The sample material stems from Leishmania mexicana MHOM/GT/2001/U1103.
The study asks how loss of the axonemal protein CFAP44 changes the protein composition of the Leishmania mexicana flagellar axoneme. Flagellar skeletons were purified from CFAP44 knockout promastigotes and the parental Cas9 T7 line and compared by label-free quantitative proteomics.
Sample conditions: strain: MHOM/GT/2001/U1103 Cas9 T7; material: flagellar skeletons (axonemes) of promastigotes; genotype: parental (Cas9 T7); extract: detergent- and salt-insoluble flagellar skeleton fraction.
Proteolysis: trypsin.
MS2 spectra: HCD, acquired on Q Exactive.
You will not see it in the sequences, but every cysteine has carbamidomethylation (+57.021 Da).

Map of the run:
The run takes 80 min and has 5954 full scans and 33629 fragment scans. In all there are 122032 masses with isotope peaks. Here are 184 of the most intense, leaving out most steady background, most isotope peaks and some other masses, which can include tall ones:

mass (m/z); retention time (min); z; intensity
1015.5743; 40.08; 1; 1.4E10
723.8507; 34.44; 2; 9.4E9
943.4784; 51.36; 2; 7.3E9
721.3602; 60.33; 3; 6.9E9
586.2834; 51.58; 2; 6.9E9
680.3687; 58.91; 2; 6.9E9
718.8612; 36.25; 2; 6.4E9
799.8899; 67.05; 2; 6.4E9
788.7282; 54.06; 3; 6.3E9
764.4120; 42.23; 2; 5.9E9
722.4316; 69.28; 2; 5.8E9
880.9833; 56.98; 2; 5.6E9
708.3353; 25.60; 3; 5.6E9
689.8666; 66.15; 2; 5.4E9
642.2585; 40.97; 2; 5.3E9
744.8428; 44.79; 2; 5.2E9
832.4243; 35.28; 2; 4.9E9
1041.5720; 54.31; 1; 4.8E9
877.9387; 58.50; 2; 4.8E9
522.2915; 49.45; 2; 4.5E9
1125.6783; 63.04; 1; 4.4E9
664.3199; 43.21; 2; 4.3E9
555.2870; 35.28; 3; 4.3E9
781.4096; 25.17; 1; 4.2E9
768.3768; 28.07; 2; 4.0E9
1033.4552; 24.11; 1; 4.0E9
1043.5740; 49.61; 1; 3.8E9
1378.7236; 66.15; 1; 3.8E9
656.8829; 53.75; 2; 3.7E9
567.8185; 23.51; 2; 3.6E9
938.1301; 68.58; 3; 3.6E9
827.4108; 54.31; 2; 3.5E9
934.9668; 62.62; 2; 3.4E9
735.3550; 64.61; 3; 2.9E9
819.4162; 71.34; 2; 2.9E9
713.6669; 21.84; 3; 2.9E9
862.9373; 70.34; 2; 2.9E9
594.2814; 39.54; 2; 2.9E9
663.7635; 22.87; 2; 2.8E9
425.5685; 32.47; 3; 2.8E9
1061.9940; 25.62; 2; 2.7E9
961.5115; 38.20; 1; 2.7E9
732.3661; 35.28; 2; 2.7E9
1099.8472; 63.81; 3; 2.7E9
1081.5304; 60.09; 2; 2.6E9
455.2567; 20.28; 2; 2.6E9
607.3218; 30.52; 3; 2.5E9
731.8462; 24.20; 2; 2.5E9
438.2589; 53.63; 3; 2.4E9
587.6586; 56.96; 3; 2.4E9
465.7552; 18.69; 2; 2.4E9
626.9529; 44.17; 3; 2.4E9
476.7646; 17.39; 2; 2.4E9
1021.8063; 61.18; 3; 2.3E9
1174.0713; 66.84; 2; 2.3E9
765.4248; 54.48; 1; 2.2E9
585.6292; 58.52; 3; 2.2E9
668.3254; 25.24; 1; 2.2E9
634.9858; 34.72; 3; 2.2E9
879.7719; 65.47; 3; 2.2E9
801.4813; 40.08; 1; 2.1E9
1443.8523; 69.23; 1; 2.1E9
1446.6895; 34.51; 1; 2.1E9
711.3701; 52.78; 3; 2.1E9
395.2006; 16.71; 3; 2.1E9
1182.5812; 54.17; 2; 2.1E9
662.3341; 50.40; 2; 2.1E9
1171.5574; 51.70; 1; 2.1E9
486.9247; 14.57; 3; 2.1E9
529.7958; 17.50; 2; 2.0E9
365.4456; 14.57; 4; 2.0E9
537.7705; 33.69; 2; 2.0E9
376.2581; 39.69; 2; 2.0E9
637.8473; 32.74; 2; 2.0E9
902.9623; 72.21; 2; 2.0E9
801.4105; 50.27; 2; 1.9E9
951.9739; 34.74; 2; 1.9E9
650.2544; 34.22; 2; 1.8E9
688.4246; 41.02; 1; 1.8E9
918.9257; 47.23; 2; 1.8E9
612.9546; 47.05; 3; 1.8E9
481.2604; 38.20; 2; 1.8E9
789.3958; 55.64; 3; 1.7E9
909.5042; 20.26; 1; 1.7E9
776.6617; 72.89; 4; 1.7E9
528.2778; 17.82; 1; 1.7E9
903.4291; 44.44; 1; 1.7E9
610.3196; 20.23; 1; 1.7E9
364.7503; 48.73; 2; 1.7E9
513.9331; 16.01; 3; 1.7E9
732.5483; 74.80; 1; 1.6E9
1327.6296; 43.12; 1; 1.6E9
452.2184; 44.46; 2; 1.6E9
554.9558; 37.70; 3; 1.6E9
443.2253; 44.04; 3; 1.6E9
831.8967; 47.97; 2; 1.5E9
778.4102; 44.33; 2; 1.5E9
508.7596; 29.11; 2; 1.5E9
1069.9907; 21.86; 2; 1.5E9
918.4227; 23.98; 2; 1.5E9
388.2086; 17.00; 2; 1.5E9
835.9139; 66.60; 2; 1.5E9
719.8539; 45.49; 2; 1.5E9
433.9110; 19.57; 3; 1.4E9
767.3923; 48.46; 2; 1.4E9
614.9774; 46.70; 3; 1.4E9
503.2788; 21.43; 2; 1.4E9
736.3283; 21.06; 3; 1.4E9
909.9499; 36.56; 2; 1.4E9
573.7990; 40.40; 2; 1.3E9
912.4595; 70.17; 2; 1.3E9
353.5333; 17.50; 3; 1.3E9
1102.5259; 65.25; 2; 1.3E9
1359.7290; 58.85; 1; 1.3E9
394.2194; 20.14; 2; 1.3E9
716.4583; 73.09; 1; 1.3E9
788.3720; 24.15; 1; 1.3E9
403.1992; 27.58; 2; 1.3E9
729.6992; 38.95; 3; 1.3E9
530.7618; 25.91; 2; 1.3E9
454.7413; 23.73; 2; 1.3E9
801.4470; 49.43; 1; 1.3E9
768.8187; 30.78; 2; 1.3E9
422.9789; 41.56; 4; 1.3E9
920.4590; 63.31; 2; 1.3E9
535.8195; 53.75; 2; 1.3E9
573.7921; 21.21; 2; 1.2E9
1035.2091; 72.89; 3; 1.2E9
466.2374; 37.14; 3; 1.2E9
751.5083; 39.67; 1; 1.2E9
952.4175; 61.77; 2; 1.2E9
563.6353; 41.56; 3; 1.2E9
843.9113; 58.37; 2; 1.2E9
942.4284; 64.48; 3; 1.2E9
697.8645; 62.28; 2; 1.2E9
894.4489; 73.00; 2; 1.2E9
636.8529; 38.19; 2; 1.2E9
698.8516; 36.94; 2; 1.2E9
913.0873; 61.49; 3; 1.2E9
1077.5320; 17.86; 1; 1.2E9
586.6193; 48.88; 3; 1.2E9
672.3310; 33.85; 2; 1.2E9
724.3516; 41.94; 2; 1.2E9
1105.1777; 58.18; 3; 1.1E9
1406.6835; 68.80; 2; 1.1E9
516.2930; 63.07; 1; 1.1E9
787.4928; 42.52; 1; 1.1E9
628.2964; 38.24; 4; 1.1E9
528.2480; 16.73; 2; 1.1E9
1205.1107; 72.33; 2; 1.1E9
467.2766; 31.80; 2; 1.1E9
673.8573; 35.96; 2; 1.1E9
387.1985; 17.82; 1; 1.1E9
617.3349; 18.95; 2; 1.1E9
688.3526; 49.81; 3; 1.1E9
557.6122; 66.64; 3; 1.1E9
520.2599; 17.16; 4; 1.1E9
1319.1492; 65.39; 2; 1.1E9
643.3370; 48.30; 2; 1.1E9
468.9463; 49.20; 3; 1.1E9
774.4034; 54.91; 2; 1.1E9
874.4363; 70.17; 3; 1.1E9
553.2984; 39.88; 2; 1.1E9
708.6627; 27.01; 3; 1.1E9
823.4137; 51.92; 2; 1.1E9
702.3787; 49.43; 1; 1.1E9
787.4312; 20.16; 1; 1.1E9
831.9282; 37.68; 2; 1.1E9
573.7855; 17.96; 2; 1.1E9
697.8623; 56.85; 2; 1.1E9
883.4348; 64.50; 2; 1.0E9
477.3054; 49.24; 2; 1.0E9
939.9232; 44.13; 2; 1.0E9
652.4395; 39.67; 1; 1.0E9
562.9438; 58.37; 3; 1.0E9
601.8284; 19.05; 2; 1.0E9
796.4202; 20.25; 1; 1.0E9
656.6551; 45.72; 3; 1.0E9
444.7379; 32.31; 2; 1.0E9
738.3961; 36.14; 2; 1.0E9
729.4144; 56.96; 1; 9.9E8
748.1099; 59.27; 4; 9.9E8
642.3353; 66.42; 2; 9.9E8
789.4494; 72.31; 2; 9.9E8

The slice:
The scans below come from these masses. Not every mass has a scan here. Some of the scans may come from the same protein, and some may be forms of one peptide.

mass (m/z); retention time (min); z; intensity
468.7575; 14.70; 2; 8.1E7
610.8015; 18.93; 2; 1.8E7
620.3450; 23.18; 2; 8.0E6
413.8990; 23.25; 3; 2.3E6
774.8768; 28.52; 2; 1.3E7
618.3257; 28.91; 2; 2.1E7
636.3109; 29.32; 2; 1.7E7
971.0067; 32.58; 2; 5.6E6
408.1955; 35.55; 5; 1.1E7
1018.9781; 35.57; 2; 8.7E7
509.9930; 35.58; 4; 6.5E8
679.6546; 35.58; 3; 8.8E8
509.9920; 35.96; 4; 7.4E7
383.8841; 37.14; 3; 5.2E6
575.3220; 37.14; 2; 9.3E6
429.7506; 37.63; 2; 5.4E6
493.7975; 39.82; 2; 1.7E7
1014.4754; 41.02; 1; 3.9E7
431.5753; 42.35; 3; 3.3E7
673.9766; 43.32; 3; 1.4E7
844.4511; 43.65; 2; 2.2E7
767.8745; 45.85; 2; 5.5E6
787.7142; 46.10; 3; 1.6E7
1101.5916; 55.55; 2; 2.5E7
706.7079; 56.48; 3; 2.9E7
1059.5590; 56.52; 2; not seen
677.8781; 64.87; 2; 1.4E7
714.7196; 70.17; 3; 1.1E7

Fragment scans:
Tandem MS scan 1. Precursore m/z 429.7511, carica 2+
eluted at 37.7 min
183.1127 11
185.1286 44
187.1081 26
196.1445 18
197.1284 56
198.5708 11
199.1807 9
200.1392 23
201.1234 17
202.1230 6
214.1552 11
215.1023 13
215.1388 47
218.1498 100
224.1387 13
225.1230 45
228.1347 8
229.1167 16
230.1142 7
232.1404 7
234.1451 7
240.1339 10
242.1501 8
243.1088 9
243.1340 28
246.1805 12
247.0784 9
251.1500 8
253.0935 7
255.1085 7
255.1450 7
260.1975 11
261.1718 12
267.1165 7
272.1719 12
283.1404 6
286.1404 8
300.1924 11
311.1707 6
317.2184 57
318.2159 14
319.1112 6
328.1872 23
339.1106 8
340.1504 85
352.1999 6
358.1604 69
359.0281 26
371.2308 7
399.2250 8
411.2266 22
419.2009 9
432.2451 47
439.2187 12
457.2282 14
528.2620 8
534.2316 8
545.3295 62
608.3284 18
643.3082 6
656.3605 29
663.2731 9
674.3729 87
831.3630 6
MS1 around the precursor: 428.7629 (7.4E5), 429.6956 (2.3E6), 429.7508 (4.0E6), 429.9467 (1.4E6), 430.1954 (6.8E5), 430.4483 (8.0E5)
Proposed sequence: ALELDVAK
Probability: 99%
Other contenders: none close
Source protein: Uncharacterized protein (LMXM_07_0220, E9AL32)
Ion assignments: b2 at 185.1286 | y2-H2O at 200.1392 | y2-NH3 at 201.1234 | y2 at 218.1498 | internal-DVA at 286.1404 | y3-NH3 at 300.1924 | y3 at 317.2184 | internal-LDV at 328.1872 | internal-ELD-H2O at 340.1504 | internal-ELD at 358.1604 | internal-LDVA at 399.2250 | y4 at 432.2451 | internal-ELDV at 457.2282 | y5 at 545.3295 | y6-H2O at 656.3605 | y6 at 674.3729

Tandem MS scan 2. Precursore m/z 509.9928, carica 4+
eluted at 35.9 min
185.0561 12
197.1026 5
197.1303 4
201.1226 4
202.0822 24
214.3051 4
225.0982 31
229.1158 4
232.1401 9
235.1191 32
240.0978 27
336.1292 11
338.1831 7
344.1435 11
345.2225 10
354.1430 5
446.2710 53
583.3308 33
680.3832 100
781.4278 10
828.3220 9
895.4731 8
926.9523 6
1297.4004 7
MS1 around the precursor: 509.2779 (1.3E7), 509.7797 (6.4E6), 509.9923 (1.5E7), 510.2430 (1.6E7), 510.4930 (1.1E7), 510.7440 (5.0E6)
Proposed sequence: SNMESHLDDLNTPHTIGR
Probability: 90%
Other contenders: none close
Source protein: Flagellum targeting protein kharon1 (LMXM_36_5850, E9AU20)
Ion assignments: b2-NH3 at 185.0561 | internal-SH-CO at 197.1026 | internal-LD-CO at 201.1226 | b2 at 202.0822 | internal-SH at 225.0982 | internal-LD at 229.1158 | y2 at 232.1401 | internal-PH at 235.1191 | internal-ESH-H2O at 336.1292 | internal-SHL at 338.1831 | internal-LDD at 344.1435 | y3 at 345.2225 | internal-ESH at 354.1430 | y4 at 446.2710 | y5 at 583.3308 | y6 at 680.3832 | y7 at 781.4278 | y8 at 895.4731

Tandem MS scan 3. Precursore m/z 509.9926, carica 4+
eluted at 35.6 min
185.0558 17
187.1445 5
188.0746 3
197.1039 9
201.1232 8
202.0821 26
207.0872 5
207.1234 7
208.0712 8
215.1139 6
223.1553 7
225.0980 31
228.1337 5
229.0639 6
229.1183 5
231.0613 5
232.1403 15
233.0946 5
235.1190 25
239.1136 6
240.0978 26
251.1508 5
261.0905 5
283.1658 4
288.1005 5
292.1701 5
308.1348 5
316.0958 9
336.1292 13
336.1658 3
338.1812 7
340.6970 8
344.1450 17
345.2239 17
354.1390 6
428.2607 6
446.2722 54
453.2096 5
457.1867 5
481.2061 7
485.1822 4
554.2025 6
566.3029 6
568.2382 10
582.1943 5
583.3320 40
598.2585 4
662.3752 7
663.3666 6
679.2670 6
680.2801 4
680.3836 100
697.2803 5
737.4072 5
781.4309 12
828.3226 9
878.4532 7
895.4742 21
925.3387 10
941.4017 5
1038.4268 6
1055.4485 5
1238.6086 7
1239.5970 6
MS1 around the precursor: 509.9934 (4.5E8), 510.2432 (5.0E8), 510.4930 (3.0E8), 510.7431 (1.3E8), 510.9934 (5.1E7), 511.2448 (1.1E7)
Same precursor as scan 2 and at about the same time. Recurring here: that scan's b2, y2, y3, y4, y5, y6, y7 and y8.
Proposed sequence: SNMESHLDDLNTPHTIGR
Probability: 99%
Other contenders: none close
Source protein: Flagellum targeting protein kharon1 (LMXM_36_5850, E9AU20)
Ion assignments: b2-NH3 at 185.0558 | internal-SH-CO at 197.1039 | internal-LD-CO at 201.1232 | b2 at 202.0821 | internal-SH-H2O at 207.0872 | internal-PH-CO at 207.1234 | y2-NH3 at 215.1139 | internal-HL-CO at 223.1553 | internal-SH at 225.0980 | internal-LN at 228.1337 | internal-LD at 229.1183 | internal-DD at 231.0613 | y2 at 232.1403 | internal-ME-CO at 233.0946 | internal-PH at 235.1190 | internal-HT at 239.1136 | internal-HL at 251.1508 | internal-ME at 261.0905 | y5-H2O^2+ at 283.1658 | y5^2+ at 292.1701 | b3-NH3 at 316.0958 | internal-ESH-H2O at 336.1292 | internal-TPH at 336.1658 | internal-SHL at 338.1812 | y6^2+ at 340.6970 | internal-LDD at 344.1450 | y3 at 345.2239 | internal-ESH at 354.1390 | y4-H2O at 428.2607 | y4 at 446.2722 | internal-SHLD at 453.2096 | internal-HLDD at 481.2061 | internal-MESH at 485.1822 | y5-NH3 at 566.3029 | y5 at 583.3320 | y6-H2O at 662.3752 | y6 at 680.3836 | y7 at 781.4309 | y8-NH3 at 878.4532 | y8 at 895.4742 | y11 at 1238.6086

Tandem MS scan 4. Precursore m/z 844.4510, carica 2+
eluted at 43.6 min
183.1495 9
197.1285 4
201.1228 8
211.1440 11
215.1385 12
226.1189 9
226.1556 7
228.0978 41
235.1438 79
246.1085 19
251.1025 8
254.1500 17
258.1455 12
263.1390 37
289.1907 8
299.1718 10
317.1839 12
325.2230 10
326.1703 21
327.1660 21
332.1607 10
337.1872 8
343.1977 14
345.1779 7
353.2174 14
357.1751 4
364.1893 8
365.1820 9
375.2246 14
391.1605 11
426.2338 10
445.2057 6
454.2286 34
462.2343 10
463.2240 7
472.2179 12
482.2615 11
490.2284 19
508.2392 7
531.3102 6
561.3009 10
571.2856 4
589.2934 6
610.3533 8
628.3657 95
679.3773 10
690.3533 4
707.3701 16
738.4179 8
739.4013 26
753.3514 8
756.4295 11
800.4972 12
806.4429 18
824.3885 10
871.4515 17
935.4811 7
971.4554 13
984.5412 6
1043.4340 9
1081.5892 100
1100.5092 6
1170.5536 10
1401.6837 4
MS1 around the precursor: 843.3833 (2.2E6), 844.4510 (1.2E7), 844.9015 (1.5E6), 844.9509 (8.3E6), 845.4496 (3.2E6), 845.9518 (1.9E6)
Proposed sequence: YVTGSVPLDQPGVVEK
Probability: 99%
Other contenders: none close
Source protein: Uncharacterized protein (LMXM_07_0220, E9AL32)
Ion assignments: internal-PL-CO at 183.1495 | internal-VP at 197.1285 | internal-VT at 201.1228 | internal-PL at 211.1440 | internal-QP at 226.1189 | internal-TGS-H2O at 228.0978 | a2 at 235.1438 | internal-TGS at 246.1085 | internal-PGV at 254.1500 | y2-H2O at 258.1455 | b2 at 263.1390 | internal-PLD at 326.1703 | internal-VTGS at 345.1779 | internal-PGVV at 353.2174 | internal-LDQ at 357.1751 | b3 at 364.1893 | y3 at 375.2246 | internal-PLDQ at 454.2286 | internal-PGVVE at 482.2615 | b5-H2O at 490.2284 | b5 at 508.2392 | y5 at 531.3102 | b6-H2O at 589.2934 | y6-H2O at 610.3533 | y6 at 628.3657 | y7-H2O at 738.4179 | y7-NH3 at 739.4013 | y7 at 756.4295 | y8 at 871.4515 | y9 at 984.5412 | y10 at 1081.5892

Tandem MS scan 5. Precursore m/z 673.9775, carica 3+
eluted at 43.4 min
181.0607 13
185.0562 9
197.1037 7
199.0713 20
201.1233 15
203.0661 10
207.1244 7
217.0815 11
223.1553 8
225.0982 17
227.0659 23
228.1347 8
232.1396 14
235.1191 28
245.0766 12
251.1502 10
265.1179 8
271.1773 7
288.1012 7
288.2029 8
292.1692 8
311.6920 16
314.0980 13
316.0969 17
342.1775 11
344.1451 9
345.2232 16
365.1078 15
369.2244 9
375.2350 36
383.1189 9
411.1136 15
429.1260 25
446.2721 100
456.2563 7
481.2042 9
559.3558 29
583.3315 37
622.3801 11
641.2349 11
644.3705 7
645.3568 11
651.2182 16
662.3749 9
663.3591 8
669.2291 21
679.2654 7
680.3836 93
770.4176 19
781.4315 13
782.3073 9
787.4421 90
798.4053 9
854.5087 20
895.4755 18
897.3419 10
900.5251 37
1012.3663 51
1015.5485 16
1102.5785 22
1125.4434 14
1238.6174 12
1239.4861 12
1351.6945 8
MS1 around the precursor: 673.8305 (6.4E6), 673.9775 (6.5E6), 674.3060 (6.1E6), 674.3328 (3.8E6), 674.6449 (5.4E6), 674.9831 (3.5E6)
Compared with scan 3, the neutral mass is about 17.03 Da lighter. Recurring here: that scan's y3, y4, y5, y5^2+, y6, y7, y8 and y11. Shifted by that mass: that scan's b2 to 185.0562.
Proposed sequence: SN[Ammonia-loss]MESHLDDLNTPHTIGR
Probability: 70%
Other contenders: none close
Source protein: Flagellum targeting protein kharon1 (LMXM_36_5850, E9AU20), if the peptide is right
Ion assignments: b2 at 185.0562 | internal-SH-CO at 197.1037 | internal-ES-H2O at 199.0713 | internal-PH-CO at 207.1244 | internal-ES at 217.0815 | internal-HL-CO at 223.1553 | internal-SH at 225.0982 | internal-LN at 228.1347 | y2 at 232.1396 | internal-PH at 235.1191 | internal-HL at 251.1502 | a3 at 288.1012 | y5^2+ at 292.1692 | b3 at 316.0969 | internal-LDD at 344.1451 | y3 at 345.2232 | y4 at 446.2721 | internal-HLDD at 481.2042 | y5 at 583.3315 | a6 at 641.2349 | b6-H2O at 651.2182 | y6-H2O at 662.3749 | y6-NH3 at 663.3591 | b6 at 669.2291 | y6 at 680.3836 | y7 at 781.4315 | b7 at 782.3073 | y8 at 895.4755 | b8 at 897.3419 | b9 at 1012.3663 | b10 at 1125.4434 | y11 at 1238.6174 | b11 at 1239.4861 | y12 at 1351.6945

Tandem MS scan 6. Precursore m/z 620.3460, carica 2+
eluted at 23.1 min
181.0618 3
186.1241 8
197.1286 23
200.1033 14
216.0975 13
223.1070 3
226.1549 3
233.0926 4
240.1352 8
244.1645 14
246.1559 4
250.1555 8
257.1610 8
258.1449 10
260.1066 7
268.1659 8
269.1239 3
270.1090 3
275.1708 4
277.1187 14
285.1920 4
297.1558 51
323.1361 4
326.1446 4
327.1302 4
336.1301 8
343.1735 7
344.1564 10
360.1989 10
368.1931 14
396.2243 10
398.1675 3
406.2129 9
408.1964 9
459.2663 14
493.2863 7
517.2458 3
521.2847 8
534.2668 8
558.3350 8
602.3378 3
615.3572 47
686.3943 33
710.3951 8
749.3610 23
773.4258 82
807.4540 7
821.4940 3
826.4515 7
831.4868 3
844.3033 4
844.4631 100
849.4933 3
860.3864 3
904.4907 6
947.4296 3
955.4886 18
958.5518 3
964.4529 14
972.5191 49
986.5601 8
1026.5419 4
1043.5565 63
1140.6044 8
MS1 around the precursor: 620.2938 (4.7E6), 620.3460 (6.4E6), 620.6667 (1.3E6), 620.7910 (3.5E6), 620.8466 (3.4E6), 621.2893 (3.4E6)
Proposed sequence: VPAQASAGVVNAR
Probability: 99%
Other contenders: none close
Source protein: Zinc transporter-like protein (LMXM_30_2390, E9B239)
Ion assignments: b2 at 197.1286 | internal-AQ at 200.1033 | internal-SAG at 216.0975 | y2 at 246.1559 | b3-H2O at 250.1555 | b3 at 268.1659 | internal-PAQ at 297.1558 | y3-NH3 at 343.1735 | y3 at 360.1989 | internal-PAQA at 368.1931 | b4 at 396.2243 | y4 at 459.2663 | y5 at 558.3350 | y6 at 615.3572 | y7 at 686.3943 | y8 at 773.4258 | y9-H2O at 826.4515 | y9 at 844.4631 | y10-NH3 at 955.4886 | y10 at 972.5191 | y11 at 1043.5565 | y12 at 1140.6044

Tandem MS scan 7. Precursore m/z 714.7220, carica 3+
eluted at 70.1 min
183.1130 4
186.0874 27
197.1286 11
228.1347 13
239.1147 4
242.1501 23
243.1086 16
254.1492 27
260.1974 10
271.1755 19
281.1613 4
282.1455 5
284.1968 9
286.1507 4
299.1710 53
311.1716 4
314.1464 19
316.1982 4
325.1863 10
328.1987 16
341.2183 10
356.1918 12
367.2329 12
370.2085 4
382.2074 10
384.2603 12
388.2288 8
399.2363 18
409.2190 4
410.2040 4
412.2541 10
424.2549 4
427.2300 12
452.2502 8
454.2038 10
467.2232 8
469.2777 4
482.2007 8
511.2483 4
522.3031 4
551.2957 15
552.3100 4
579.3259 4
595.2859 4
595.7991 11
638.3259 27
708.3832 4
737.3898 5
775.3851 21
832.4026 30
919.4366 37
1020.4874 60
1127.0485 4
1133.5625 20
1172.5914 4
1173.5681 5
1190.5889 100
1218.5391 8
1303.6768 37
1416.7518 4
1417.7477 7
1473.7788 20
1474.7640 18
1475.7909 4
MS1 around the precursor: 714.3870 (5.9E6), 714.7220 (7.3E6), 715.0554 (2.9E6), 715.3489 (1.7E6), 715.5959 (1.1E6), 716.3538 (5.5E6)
Proposed sequence: AGIGGALQGLIGLTSGHSYGGVR via the M+1 peak
Probability: 99%
Other contenders: none close
Source protein: Uncharacterized protein (LMXM_07_0220, E9AL32)
Ion assignments: internal-QG at 186.0874 | internal-GIG at 228.1347 | b3 at 242.1501 | a4 at 271.1755 | b4-H2O at 281.1613 | internal-GLI at 284.1968 | b4 at 299.1710 | a5 at 328.1987 | internal-GLIG at 341.2183 | b5 at 356.1918 | internal-GALQ at 370.2085 | y4 at 388.2288 | a6 at 399.2363 | b6-H2O at 409.2190 | internal-LQGL at 412.2541 | b6 at 427.2300 | b7-H2O at 522.3031 | y5 at 551.2957 | y12^2+ at 595.7991 | y6 at 638.3259 | precursor-H2O^3+ at 708.3832 | y15^2+ at 737.3898 | y7 at 775.3851 | y8 at 832.4026 | y9 at 919.4366 | y10 at 1020.4874 | y11 at 1133.5625 | y12-H2O at 1172.5914 | y12-NH3 at 1173.5681 | y12 at 1190.5889 | y13 at 1303.6768 | y14 at 1416.7518 | y14 iso1 at 1417.7477 | y15 at 1473.7788

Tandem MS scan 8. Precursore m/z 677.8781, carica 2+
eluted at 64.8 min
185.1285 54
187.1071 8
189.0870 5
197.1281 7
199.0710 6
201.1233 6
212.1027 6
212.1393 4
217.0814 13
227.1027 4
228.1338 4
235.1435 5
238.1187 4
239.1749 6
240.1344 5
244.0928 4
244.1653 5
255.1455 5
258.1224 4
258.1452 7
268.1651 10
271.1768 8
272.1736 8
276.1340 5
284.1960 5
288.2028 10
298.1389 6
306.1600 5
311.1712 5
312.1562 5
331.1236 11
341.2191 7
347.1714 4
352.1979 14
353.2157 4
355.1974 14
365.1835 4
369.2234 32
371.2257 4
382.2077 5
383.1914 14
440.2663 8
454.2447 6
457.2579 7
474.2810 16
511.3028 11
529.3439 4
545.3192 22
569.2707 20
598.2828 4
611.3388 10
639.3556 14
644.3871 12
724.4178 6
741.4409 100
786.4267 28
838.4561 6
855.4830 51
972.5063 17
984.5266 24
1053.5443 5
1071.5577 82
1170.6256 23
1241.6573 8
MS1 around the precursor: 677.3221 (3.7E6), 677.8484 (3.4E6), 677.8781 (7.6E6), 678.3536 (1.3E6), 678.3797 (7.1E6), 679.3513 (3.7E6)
Proposed sequence: LAVSENPVAWLR
Probability: 99%
Other contenders: none close
Source protein: Uncharacterized protein (LMXM_07_0220, E9AL32)
Ion assignments: b2 at 185.1285 | internal-VS at 187.1071 | internal-SE-CO at 189.0870 | internal-PV at 197.1281 | internal-SE-H2O at 199.0710 | internal-NP at 212.1027 | internal-SE at 217.0814 | internal-AVS-H2O at 240.1344 | internal-EN at 244.0928 | internal-AW at 258.1224 | internal-AVS at 258.1452 | internal-PVA at 268.1651 | y2-NH3 at 271.1768 | b3 at 284.1960 | y2 at 288.2028 | internal-NPV at 311.1712 | internal-SEN at 331.1236 | b4-H2O at 353.2157 | b4 at 371.2257 | internal-NPVA at 382.2077 | internal-PVAW at 454.2447 | y3-NH3 at 457.2579 | y3 at 474.2810 | y4 at 545.3192 | y5 at 644.3871 | y6-NH3 at 724.4178 | y6 at 741.4409 | y7-NH3 at 838.4561 | y7 at 855.4830 | y8 at 984.5266 | y9-H2O at 1053.5443 | y9 at 1071.5577 | y10 at 1170.6256 | y11 at 1241.6573

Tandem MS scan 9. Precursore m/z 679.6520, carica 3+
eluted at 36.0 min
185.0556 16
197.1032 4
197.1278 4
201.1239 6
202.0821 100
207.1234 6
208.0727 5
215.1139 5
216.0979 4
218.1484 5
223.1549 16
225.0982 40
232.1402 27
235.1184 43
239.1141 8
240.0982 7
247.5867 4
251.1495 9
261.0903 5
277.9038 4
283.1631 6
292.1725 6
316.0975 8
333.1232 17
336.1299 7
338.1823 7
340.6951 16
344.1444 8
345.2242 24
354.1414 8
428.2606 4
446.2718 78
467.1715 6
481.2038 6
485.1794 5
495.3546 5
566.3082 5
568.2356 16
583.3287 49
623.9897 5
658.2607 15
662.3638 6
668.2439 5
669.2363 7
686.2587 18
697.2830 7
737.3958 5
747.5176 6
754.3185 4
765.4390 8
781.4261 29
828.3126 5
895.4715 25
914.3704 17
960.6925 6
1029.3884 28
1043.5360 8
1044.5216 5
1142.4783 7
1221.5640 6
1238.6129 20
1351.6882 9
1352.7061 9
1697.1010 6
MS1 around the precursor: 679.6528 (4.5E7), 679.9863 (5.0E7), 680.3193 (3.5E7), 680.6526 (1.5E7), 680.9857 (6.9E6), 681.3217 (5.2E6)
The same neutral mass as scan 3, in a different charge state and at about the same time. The peaks in common include scan 3's y3, y4, y5, y5^2+, y6^2+, y7, y8 and y11.
Proposed sequence: SNMESHLDDLNTPHTIGR
Probability: 99%
Other contenders: none close
Source protein: Flagellum targeting protein kharon1 (LMXM_36_5850, E9AU20)
Ion assignments: b2-NH3 at 185.0556 | internal-SH-CO at 197.1032 | b2 at 202.0821 | internal-PH-CO at 207.1234 | y2-NH3 at 215.1139 | internal-NT at 216.0979 | internal-HL-CO at 223.1549 | internal-SH at 225.0982 | y2 at 232.1402 | internal-PH at 235.1184 | internal-HT at 239.1141 | internal-HL at 251.1495 | internal-ME at 261.0903 | y5-H2O^2+ at 283.1631 | y5^2+ at 292.1725 | b3-NH3 at 316.0975 | b3 at 333.1232 | internal-ESH-H2O at 336.1299 | internal-SHL at 338.1823 | y6^2+ at 340.6951 | internal-LDD at 344.1444 | y3 at 345.2242 | internal-ESH at 354.1414 | y4-H2O at 428.2606 | y4 at 446.2718 | internal-HLDD at 481.2038 | internal-MESH at 485.1794 | y5-NH3 at 566.3082 | y5 at 583.3287 | a6 at 658.2607 | y6-H2O at 662.3638 | b6-H2O at 668.2439 | b6-NH3 at 669.2363 | b6 at 686.2587 | y7 at 781.4261 | y8 at 895.4715 | b8 at 914.3704 | b9 at 1029.3884 | b10 at 1142.4783 | y11 at 1238.6129 | y12 at 1351.6882

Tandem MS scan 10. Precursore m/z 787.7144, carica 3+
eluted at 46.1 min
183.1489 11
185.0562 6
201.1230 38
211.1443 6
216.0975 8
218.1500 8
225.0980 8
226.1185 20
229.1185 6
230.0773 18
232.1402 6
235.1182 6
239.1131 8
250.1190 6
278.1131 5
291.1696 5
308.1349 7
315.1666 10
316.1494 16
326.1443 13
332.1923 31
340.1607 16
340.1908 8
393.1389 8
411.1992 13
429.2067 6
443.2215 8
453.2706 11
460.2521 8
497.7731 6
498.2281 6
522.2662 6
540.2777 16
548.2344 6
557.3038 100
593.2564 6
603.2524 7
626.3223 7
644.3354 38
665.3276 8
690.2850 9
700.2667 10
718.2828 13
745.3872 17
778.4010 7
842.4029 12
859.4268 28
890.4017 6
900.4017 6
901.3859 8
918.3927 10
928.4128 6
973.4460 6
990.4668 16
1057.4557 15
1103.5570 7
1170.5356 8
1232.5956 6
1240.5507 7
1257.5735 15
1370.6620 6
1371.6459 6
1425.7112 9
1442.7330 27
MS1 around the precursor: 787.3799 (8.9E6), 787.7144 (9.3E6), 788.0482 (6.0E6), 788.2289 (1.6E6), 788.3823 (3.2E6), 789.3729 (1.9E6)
Proposed sequence: SLDNYSTHPIELMNTSPQNAK via the M+1 peak
Probability: 99%
Other contenders: none close
Source protein: Uncharacterized protein (LMXM_07_0220, E9AL32)
Ion assignments: internal-PI-CO at 183.1489 | b2 at 201.1230 | internal-PI at 211.1443 | internal-NT at 216.0975 | y2 at 218.1500 | internal-PQ at 226.1185 | internal-LD at 229.1185 | internal-DN at 230.0773 | internal-HP at 235.1182 | internal-TH at 239.1131 | internal-NY-CO at 250.1190 | internal-NY at 278.1131 | internal-STH-H2O at 308.1349 | y3-NH3 at 315.1666 | b3 at 316.1494 | internal-STH at 326.1443 | y3 at 332.1923 | internal-PQN at 340.1607 | internal-DNY at 393.1389 | internal-PQNA at 411.1992 | y4-NH3 at 443.2215 | internal-PIEL at 453.2706 | y4 at 460.2521 | y5-NH3 at 540.2777 | y5 at 557.3038 | b5 at 593.2564 | y6-H2O at 626.3223 | y6 at 644.3354 | y7 at 745.3872 | y8-NH3 at 842.4029 | y8 at 859.4268 | a8 at 890.4017 | b8 at 918.3927 | y9-NH3 at 973.4460 | y9 at 990.4668 | y10 at 1103.5570 | y11 at 1232.5956 | b11-NH3 at 1240.5507 | b11 at 1257.5735 | b12 at 1370.6620 | y13-NH3 at 1425.7112 | y13 at 1442.7330

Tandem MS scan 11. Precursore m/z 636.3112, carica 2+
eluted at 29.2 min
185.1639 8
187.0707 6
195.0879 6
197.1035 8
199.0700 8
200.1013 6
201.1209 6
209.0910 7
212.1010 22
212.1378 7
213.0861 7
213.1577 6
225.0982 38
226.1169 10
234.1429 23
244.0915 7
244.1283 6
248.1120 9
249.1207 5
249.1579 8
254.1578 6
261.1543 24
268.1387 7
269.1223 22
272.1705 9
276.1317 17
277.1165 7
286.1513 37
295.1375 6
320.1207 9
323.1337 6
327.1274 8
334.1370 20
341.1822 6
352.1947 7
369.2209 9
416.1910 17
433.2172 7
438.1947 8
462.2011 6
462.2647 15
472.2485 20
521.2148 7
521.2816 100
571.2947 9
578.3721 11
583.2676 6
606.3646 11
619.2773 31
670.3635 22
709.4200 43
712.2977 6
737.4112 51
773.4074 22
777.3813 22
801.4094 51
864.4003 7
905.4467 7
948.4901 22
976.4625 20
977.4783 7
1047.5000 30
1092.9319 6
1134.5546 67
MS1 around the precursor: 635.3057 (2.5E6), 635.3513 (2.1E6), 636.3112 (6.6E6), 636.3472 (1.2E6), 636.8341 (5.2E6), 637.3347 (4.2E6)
Proposed sequence: HSAAQWELSSR
Probability: 80%
Other contenders: none close
Source protein: Uncharacterized protein (LMXM_17_0530, E9AR22), if the peptide is right
Ion assignments: a2 at 197.1035 | b2 at 225.0982 | a3 at 268.1387 | y4 at 462.2647 | y6 at 777.3813 | y7 at 905.4467 | y10 at 1134.5546

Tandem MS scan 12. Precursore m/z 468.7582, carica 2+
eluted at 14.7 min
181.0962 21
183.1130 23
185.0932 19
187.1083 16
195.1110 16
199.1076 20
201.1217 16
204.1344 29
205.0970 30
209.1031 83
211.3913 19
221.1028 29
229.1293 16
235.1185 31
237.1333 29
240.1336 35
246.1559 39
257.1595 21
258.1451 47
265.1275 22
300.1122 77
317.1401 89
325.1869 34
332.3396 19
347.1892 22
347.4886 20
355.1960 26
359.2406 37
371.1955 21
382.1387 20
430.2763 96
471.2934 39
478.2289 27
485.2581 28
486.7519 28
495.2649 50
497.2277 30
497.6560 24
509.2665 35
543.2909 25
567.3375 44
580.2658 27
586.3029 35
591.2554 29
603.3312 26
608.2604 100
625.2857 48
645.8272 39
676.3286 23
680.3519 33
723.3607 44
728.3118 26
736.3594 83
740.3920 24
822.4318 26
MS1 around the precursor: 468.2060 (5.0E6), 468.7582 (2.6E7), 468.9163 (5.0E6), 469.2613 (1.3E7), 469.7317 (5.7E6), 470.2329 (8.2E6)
Proposed sequence: VHPPM[Oxidation]LAR
Probability: 50%
Other contenders: none close
Source protein: PH-like domain-containing protein (LMXM_36_3550, E9ATD4), if the peptide is right
Ion assignments: y2-NH3 at 229.1293 | b2 at 237.1333 | y2 at 246.1559 | y3 at 359.2406 | y5-NH3 at 586.3029 | y5 at 603.3312

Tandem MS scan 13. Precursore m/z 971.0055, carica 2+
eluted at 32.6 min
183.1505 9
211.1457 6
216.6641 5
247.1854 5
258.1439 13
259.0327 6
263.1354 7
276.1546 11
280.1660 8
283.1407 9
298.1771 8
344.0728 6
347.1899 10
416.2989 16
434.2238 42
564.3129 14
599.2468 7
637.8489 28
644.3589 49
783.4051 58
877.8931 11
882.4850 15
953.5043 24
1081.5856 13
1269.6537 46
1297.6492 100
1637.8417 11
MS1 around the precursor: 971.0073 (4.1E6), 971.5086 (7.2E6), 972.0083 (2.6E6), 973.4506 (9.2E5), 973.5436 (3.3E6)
Proposed sequence: VRLNNADVAQSEPLSAEK
Probability: 90%
Other contenders: none close
Source protein: Uncharacterized protein (LMXM_07_0220, E9AL32)
Ion assignments: internal-PL-CO at 183.1505 | internal-PL at 211.1457 | y2-H2O at 258.1439 | y2 at 276.1546 | internal-PLS-H2O at 280.1660 | internal-PLS at 298.1771 | y3 at 347.1899 | y4 at 434.2238 | y6 at 644.3589 | b7 at 783.4051 | b8 at 882.4850 | b9 at 953.5043 | b10 at 1081.5856 | a12 at 1269.6537 | b12 at 1297.6492

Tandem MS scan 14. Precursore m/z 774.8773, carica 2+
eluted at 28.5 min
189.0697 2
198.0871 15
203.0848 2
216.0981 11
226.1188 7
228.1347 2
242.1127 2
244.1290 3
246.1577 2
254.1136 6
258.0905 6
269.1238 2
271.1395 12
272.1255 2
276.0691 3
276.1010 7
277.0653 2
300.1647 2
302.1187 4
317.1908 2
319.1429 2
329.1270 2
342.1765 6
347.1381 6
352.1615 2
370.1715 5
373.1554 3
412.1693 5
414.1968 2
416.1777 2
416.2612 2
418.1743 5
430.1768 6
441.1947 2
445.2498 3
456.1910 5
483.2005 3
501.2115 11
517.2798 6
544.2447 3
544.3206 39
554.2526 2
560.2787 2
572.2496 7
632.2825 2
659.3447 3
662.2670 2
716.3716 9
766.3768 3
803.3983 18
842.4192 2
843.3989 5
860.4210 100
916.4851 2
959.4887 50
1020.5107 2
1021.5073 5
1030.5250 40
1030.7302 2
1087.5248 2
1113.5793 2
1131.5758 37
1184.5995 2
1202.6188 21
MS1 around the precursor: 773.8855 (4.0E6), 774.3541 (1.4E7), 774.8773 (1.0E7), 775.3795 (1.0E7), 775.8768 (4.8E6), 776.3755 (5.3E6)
Proposed sequence: ASGMATAVGSGDVQAAR
Probability: 99%
Other contenders: none close
Source protein: Uncharacterized protein (LMXM_07_0220, E9AL32)
Ion assignments: internal-GM at 189.0697 | b3-H2O at 198.0871 | internal-MA at 203.0848 | b3 at 216.0981 | internal-ATA-H2O at 226.1188 | internal-VQ at 228.1347 | internal-ATA at 244.1290 | y2 at 246.1577 | internal-SGM-H2O at 258.0905 | internal-QAA at 271.1395 | internal-GDV at 272.1255 | internal-SGM at 276.1010 | y3-NH3 at 300.1647 | y3 at 317.1908 | a4 at 319.1429 | b4-H2O at 329.1270 | b4 at 347.1381 | internal-DVQA at 414.1968 | b5 at 418.1743 | y4 at 445.2498 | b6-H2O at 501.2115 | y5 at 544.3206 | b7-H2O at 572.2496 | y6 at 659.3447 | y7 at 716.3716 | y8 at 803.3983 | y9-H2O at 842.4192 | y9-NH3 at 843.3989 | y9 at 860.4210 | y10 at 959.4887 | y11 at 1030.5250 | y12 at 1131.5758 | y13-H2O at 1184.5995 | y13 at 1202.6188

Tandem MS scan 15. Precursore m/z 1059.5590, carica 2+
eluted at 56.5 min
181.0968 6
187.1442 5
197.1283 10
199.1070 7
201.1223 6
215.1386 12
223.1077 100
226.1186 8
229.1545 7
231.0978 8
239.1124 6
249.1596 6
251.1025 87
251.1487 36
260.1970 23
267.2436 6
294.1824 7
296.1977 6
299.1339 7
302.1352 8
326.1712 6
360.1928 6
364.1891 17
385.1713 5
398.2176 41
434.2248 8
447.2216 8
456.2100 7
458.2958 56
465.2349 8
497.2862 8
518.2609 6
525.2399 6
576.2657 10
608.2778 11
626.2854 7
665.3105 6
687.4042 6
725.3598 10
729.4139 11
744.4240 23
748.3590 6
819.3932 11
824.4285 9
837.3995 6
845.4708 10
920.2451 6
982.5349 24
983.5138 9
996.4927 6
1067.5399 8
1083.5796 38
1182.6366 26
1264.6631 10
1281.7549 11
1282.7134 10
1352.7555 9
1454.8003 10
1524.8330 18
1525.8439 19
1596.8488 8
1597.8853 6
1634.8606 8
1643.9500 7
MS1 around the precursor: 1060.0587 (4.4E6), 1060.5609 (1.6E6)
Proposed sequence: SYLTEATAVVTHTGTGAPTLK
Probability: 99%
Other contenders: none close
Source protein: Uncharacterized protein (LMXM_07_0220, E9AL32)
Ion assignments: internal-PT-H2O at 181.0968 | internal-LT-CO at 187.1442 | internal-LT-H2O at 197.1283 | internal-PT at 199.1070 | internal-VT at 201.1223 | internal-LT at 215.1386 | a2 at 223.1077 | internal-GAP at 226.1186 | internal-TE at 231.0978 | internal-TH at 239.1124 | b2 at 251.1025 | y2 at 260.1970 | internal-TEA at 302.1352 | b3 at 364.1891 | b4-H2O at 447.2216 | y4 at 458.2958 | b4 at 465.2349 | b5-H2O at 576.2657 | b6 at 665.3105 | y7 at 687.4042 | y8 at 744.4240 | b7-H2O at 748.3590 | b8-H2O at 819.3932 | b8 at 837.3995 | y9 at 845.4708 | y10 at 982.5349 | y11 at 1083.5796 | y12 at 1182.6366 | y14 at 1352.7555 | y16 at 1524.8330 | y16 iso1 at 1525.8439

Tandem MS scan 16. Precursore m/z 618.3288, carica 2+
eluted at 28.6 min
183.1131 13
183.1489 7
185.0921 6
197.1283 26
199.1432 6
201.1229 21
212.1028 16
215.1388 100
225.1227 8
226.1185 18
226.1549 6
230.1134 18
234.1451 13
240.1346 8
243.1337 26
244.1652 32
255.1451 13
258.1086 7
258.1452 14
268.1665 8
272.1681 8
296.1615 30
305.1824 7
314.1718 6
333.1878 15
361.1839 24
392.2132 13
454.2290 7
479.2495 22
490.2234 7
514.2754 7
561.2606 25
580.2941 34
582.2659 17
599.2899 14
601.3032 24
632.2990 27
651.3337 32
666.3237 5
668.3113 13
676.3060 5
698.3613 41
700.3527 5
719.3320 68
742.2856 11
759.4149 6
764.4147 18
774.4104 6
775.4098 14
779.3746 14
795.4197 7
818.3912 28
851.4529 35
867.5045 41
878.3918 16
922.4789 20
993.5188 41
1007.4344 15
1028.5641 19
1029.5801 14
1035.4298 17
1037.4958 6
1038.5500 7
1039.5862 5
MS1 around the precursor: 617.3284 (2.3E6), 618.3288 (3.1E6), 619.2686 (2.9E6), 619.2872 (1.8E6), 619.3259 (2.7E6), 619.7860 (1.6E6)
Proposed sequence: EIAASLATSSASK
Probability: 99%
Other contenders: none close
Source protein: Uncharacterized protein (LMXM_17_0530, E9AR22)
Ion assignments: internal-AAS-H2O at 212.1028 | a2 at 215.1388 | b2-H2O at 225.1227 | internal-AAS at 230.1134 | y2 at 234.1451 | b2 at 243.1337 | b3-H2O at 296.1615 | y3 at 305.1824 | b3 at 314.1718 | y4 at 392.2132 | b5-H2O at 454.2290 | y5 at 479.2495 | y6 at 580.2941 | y7 at 651.3337 | y8 at 764.4147 | y9 at 851.4529 | y10 at 922.4789 | y11 at 993.5188
Another precursor seems to contribute: QQRGECFEVSAAEGER, charge 3, m/z 618.28; its peaks: y3 at 361.1839 | y4 at 490.2234 | y5 at 561.2606 | b5 at 599.2899 | y6 at 632.2990 | y7 at 719.3320 | b8 at 1035.4298

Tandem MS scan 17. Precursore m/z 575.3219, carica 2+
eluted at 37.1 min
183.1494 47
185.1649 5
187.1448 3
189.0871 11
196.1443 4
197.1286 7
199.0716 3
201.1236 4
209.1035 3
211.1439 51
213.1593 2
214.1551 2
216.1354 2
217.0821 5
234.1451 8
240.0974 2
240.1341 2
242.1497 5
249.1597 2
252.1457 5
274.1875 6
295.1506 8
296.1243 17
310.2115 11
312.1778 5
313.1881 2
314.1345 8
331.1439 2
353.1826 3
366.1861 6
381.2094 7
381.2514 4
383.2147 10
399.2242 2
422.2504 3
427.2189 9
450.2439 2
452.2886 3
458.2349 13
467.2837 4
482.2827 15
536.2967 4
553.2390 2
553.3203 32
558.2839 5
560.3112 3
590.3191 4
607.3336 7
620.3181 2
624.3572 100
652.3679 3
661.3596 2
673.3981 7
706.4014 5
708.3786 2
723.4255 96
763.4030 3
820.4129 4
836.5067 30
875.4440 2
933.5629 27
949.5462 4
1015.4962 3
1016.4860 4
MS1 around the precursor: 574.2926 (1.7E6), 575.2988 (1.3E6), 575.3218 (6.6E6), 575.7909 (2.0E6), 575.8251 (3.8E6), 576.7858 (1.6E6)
Proposed sequence: DTPLVAAVAHR
Probability: 99%
Other contenders: none close
Source protein: Uncharacterized protein (LMXM_07_0220, E9AL32)
Ion assignments: internal-PL-CO at 183.1494 | internal-LV-CO at 185.1649 | a2 at 189.0871 | b2-H2O at 199.0716 | internal-AH at 209.1035 | internal-PL at 211.1439 | internal-LV at 213.1593 | b2 at 217.0821 | internal-VAA at 242.1497 | y2-NH3 at 295.1506 | b3-H2O at 296.1243 | internal-PLV at 310.2115 | y2 at 312.1778 | internal-AAVA at 313.1881 | b3 at 314.1345 | y3-NH3 at 366.1861 | internal-PLVA at 381.2514 | y3 at 383.2147 | a4 at 399.2242 | b4 at 427.2189 | internal-PLVAA at 452.2886 | y9^2+ at 467.2837 | y4 at 482.2827 | y5-NH3 at 536.2967 | y5 at 553.3203 | y6-NH3 at 607.3336 | y6 at 624.3572 | y7-NH3 at 706.4014 | y7 at 723.4255 | y8 at 836.5067 | y9 at 933.5629

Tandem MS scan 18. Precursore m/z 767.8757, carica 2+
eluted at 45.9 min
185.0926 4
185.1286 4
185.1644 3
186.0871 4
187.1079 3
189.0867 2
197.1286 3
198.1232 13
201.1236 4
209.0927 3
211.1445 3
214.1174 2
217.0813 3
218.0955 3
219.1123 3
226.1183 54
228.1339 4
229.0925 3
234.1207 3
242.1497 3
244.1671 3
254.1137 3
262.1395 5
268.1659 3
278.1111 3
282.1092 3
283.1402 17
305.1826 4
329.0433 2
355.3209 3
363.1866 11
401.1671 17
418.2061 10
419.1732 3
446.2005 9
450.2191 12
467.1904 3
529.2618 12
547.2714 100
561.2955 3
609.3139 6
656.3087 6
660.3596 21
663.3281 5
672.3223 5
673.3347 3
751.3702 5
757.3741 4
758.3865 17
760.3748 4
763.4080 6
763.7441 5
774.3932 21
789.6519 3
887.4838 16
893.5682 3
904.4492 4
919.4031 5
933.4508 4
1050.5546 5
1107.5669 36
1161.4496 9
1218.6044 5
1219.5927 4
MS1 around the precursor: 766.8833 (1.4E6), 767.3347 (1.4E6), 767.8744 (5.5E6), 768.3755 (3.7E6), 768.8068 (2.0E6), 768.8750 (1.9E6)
Proposed sequence: DSPQGYLNLPSTDK
Probability: 99%
Other contenders: none close
Source protein: GOLD domain-containing protein (LMXM_30_1120, E9B1Q9)
Ion assignments: internal-SP at 185.0926 | internal-QG at 186.0871 | internal-ST at 189.0867 | internal-PQ-CO at 198.1232 | internal-LP at 211.1445 | internal-TD at 217.0813 | internal-PQ at 226.1183 | internal-LN at 228.1339 | y2 at 262.1395 | b3-H2O at 282.1092 | internal-PQG at 283.1402 | y3 at 363.1866 | internal-PSTD at 401.1671 | internal-PQGY at 446.2005 | y4 at 450.2191 | b5-H2O at 467.1904 | y5-H2O at 529.2618 | y5 at 547.2714 | y11-H2O^2+ at 609.3139 | y6 at 660.3596 | internal-PQGYLN at 673.3347 | y7-NH3 at 757.3741 | y7 at 774.3932 | y8 at 887.4838 | y9 at 1050.5546 | y10 at 1107.5669 | y11-NH3 at 1218.6044

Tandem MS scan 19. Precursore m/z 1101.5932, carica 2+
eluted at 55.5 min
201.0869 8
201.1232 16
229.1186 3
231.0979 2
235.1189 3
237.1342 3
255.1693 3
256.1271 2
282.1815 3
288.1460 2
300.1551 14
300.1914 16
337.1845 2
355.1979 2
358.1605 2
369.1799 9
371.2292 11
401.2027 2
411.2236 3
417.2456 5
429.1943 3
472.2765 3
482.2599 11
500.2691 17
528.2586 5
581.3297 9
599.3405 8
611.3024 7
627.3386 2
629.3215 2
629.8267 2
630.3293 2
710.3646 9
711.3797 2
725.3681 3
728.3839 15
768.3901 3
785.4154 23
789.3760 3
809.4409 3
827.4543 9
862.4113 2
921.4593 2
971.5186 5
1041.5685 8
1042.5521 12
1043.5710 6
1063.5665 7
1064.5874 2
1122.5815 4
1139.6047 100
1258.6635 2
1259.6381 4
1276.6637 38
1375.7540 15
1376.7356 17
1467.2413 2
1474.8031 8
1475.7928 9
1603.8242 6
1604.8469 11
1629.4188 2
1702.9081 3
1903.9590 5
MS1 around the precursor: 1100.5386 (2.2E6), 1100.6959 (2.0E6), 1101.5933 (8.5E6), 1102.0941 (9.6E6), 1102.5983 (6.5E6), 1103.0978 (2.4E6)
Proposed sequence: VTVAEERTIDEALSAVNARR via the M+2 peak
Probability: 75%
Other contenders: none close
Source protein: Zinc transporter-like protein (LMXM_30_2390, E9B239), if the peptide is right
Ion assignments: b2 at 201.1232 | b3-H2O at 282.1815 | internal-VAE at 300.1551 | b3 at 300.1914 | internal-IDE at 358.1605 | b4 at 371.2292 | internal-TVAE at 401.2027 | internal-VAEE at 429.1943 | a5 at 472.2765 | b5-H2O at 482.2599 | b5 at 500.2691 | b6-H2O at 611.3024 | b7-NH3 at 768.3901 | b7 at 785.4154

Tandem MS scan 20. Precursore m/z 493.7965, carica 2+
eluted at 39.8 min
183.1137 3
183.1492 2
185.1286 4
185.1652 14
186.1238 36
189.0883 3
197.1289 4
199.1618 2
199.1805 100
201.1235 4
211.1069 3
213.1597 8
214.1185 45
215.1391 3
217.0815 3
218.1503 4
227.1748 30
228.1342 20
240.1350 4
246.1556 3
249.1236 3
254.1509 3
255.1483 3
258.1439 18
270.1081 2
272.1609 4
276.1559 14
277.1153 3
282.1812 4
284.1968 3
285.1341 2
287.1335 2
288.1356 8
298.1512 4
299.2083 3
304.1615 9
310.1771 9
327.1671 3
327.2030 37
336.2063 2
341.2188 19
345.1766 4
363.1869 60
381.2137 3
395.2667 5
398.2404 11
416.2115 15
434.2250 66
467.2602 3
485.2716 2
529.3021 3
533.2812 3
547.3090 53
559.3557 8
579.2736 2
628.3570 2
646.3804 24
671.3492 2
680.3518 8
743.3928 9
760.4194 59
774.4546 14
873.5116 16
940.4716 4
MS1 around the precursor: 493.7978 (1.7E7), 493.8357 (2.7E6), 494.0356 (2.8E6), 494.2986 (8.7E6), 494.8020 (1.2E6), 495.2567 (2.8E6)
Proposed sequence: LLNVIASEK
Probability: 99%
Other contenders: none close
Source protein: Uncharacterized protein (LMXM_07_0220, E9AL32)
Ion assignments: internal-IA at 185.1286 | internal-VI-CO at 185.1652 | internal-NV-CO at 186.1238 | internal-SE-CO at 189.0883 | a2 at 199.1805 | internal-VI at 213.1597 | internal-NV at 214.1185 | internal-SE at 217.0815 | b2 at 227.1748 | internal-LN at 228.1342 | internal-IAS-H2O at 254.1509 | y2-H2O at 258.1439 | internal-IAS at 272.1609 | y2 at 276.1559 | internal-VIA at 284.1968 | internal-LNV at 327.2030 | b3 at 341.2188 | y3-H2O at 345.1766 | y3 at 363.1869 | internal-NVIA at 398.2404 | y4-H2O at 416.2115 | y4 at 434.2250 | y5-H2O at 529.3021 | y5 at 547.3090 | y6 at 646.3804 | y7-NH3 at 743.3928 | y7 at 760.4194 | y8 at 873.5116

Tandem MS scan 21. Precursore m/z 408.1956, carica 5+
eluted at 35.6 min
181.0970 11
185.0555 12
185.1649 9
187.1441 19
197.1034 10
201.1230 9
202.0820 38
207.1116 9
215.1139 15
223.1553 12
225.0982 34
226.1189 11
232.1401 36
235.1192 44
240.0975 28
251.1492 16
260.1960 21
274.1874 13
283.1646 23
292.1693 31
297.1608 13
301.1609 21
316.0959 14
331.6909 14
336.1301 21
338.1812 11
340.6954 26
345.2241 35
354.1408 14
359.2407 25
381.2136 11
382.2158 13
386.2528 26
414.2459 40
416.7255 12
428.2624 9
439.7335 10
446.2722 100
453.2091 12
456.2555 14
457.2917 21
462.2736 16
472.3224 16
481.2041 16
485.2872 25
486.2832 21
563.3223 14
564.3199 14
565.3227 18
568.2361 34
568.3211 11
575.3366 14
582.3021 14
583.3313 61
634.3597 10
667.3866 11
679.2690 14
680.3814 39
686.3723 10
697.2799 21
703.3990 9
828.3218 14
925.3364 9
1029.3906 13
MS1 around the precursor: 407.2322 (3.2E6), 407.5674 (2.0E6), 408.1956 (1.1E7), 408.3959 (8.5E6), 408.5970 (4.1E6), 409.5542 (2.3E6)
The same neutral mass as scan 3, in a different charge state and at about the same time. Recurring here: that scan's b2, y2, y3, y4, y5, y5^2+, y6 and y6^2+.
Proposed sequence: SNMESHLDDLNTPHTIGR
Probability: 90%
Other contenders: none close
Source protein: Flagellum targeting protein kharon1 (LMXM_36_5850, E9AU20)
Ion assignments: b2-NH3 at 185.0555 | b2 at 202.0820 | y2-NH3 at 215.1139 | y2 at 232.1401 | y5-H2O^2+ at 283.1646 | y5^2+ at 292.1693 | b3-NH3 at 316.0959 | y6-H2O^2+ at 331.6909 | internal-ESH-H2O at 336.1301 | internal-SHL at 338.1812 | y6^2+ at 340.6954 | y3 at 345.2241 | internal-ESH at 354.1408 | y7-H2O^2+ at 382.2158 | y4-H2O at 428.2624 | y4 at 446.2722 | internal-SHLD at 453.2091 | internal-HLDD at 481.2041 | y5-H2O at 565.3227 | y5 at 583.3313 | y6 at 680.3814 | b9 at 1029.3906

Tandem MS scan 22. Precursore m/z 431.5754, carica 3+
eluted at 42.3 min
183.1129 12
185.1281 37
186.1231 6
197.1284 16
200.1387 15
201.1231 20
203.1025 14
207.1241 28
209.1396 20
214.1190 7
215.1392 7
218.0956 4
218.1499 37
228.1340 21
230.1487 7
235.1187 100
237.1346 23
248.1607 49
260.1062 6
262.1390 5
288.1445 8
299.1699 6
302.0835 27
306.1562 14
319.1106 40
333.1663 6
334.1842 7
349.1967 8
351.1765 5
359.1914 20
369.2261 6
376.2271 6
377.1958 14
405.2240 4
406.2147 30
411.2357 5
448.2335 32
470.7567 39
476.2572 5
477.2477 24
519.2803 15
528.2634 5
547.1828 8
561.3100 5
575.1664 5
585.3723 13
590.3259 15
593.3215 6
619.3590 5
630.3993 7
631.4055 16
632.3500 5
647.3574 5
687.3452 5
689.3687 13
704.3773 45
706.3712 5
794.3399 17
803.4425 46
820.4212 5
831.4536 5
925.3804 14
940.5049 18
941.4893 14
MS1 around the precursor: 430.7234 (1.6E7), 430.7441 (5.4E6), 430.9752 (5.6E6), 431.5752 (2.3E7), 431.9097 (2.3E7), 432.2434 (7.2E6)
Proposed sequence: LAAPHVNLAGMAK
Probability: 99%
Other contenders: none close
Source protein: Uncharacterized protein (LMXM_07_0220, E9AL32)
Ion assignments: b2 at 185.1281 | y2-H2O at 200.1387 | y2-NH3 at 201.1231 | y2 at 218.1499 | internal-AGM at 260.1062 | internal-NLA at 299.1699 | internal-APH at 306.1562 | internal-HVN at 351.1765 | internal-AAPH at 377.1958 | internal-APHV at 405.2240 | y4 at 406.2147 | internal-PHVN at 448.2335 | y9^2+ at 470.7567 | y5 at 477.2477 | y10^2+ at 519.2803 | internal-PHVNL at 561.3100 | y6 at 590.3259 | internal-PHVNLA at 632.3500 | y7-NH3 at 687.3452 | y7 at 704.3773 | y8 at 803.4425 | y9 at 940.5049

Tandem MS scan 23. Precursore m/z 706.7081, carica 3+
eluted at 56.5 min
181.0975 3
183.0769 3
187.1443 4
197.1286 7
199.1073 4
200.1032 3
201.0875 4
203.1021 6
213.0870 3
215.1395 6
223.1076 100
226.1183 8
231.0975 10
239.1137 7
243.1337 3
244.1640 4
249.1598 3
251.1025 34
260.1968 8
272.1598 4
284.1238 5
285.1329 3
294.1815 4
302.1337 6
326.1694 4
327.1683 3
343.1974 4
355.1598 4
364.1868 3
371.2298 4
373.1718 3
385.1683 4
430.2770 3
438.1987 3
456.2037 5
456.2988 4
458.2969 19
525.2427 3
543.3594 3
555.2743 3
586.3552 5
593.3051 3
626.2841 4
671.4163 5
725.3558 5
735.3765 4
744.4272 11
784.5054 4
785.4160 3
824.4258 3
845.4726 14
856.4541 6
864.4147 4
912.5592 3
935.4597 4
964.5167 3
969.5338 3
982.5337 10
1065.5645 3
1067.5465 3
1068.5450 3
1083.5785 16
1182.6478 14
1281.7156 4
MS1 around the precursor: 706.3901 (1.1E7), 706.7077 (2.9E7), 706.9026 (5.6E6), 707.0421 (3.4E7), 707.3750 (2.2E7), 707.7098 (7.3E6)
The same neutral mass as scan 15, in a different charge state and at about the same time. Recurring here: scan 15's b3, y2, y4, y8, y9, y10, y11 and y12.
Proposed sequence: SYLTEATAVVTHTGTGAPTLK
Probability: 99%
Other contenders: none close
Source protein: Uncharacterized protein (LMXM_07_0220, E9AL32)
Ion assignments: internal-PT-H2O at 181.0975 | internal-EA-H2O at 183.0769 | internal-LT-CO at 187.1443 | internal-LT-H2O at 197.1286 | internal-PT at 199.1073 | internal-EA at 201.0875 | internal-TE-CO at 203.1021 | internal-TE-H2O at 213.0870 | internal-LT at 215.1395 | a2 at 223.1076 | internal-GAP at 226.1183 | internal-TE at 231.0975 | internal-TH at 239.1137 | b2 at 251.1025 | y2 at 260.1968 | internal-TAV at 272.1598 | internal-TEA-H2O at 284.1238 | internal-TEA at 302.1337 | internal-TGAP at 327.1683 | internal-ATAV at 343.1974 | b3 at 364.1868 | internal-TAVV at 371.2298 | internal-EATA at 373.1718 | y4 at 458.2969 | y6 at 586.3552 | y8 at 744.4272 | y9 at 845.4726 | y10-H2O at 964.5167 | y10 at 982.5337 | y11-H2O at 1065.5645 | y11 at 1083.5785 | y12 at 1182.6478 | y13 at 1281.7156

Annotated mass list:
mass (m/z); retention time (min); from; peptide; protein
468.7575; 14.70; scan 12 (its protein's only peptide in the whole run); VHPPM[Oxidation]LAR (uncertain); PH-like domain-containing protein (E9ATD4), if the peptide is right (rests on one peptide)
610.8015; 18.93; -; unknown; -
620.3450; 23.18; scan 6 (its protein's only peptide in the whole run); VPAQASAGVVNAR; Zinc transporter-like protein (E9B239) (rests on one peptide)
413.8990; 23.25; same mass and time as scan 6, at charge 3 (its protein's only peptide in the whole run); VPAQASAGVVNAR; Zinc transporter-like protein (E9B239) (rests on one peptide)
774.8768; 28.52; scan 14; ASGMATAVGSGDVQAAR; Uncharacterized protein (E9AL32)
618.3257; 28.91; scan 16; EIAASLATSSASK; Uncharacterized protein (E9AR22)
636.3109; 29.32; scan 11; HSAAQWELSSR (uncertain); Uncharacterized protein (E9AR22), if the peptide is right
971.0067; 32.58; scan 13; VRLNNADVAQSEPLSAEK; Uncharacterized protein (E9AL32)
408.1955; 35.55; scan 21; SNMESHLDDLNTPHTIGR; Flagellum targeting protein kharon1 (E9AU20)
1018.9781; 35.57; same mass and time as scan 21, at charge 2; SNMESHLDDLNTPHTIGR; Flagellum targeting protein kharon1 (E9AU20)
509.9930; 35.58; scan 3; SNMESHLDDLNTPHTIGR; Flagellum targeting protein kharon1 (E9AU20)
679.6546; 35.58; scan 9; SNMESHLDDLNTPHTIGR; Flagellum targeting protein kharon1 (E9AU20)
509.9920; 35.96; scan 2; SNMESHLDDLNTPHTIGR; Flagellum targeting protein kharon1 (E9AU20)
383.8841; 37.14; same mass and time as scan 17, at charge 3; DTPLVAAVAHR; Uncharacterized protein (E9AL32)
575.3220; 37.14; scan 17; DTPLVAAVAHR; Uncharacterized protein (E9AL32)
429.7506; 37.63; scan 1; ALELDVAK; Uncharacterized protein (E9AL32)
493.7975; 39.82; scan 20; LLNVIASEK; Uncharacterized protein (E9AL32)
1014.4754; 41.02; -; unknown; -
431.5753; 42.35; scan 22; LAAPHVNLAGMAK; Uncharacterized protein (E9AL32)
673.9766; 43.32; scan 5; SN[Ammonia-loss]MESHLDDLNTPHTIGR (uncertain); Flagellum targeting protein kharon1 (E9AU20), if the peptide is right
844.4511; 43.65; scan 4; YVTGSVPLDQPGVVEK; Uncharacterized protein (E9AL32)
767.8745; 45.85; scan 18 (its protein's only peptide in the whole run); DSPQGYLNLPSTDK; GOLD domain-containing protein (E9B1Q9) (rests on one peptide)
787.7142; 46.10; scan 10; SLDNYSTHPIELMNTSPQNAK via the M+1 peak; Uncharacterized protein (E9AL32)
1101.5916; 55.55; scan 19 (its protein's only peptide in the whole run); VTVAEERTIDEALSAVNARR via the M+2 peak (uncertain); Zinc transporter-like protein (E9B239), if the peptide is right (rests on one peptide)
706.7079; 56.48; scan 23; SYLTEATAVVTHTGTGAPTLK; Uncharacterized protein (E9AL32)
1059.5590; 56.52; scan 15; SYLTEATAVVTHTGTGAPTLK; Uncharacterized protein (E9AL32)
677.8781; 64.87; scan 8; LAVSENPVAWLR; Uncharacterized protein (E9AL32)
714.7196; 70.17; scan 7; AGIGGALQGLIGLTSGHSYGGVR via the M+1 peak; Uncharacterized protein (E9AL32)

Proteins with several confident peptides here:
- Scans 1, 4, 7, 8, 10, 13, 14, 15, 17, 20, 22 and 23: 11 peptides of Uncharacterized protein (LMXM_07_0220, E9AL32). These scans cover residues 140-151, 163-200, 246-261, 270-287, 406-416, 473-525 and 605-625 of its 635 residues.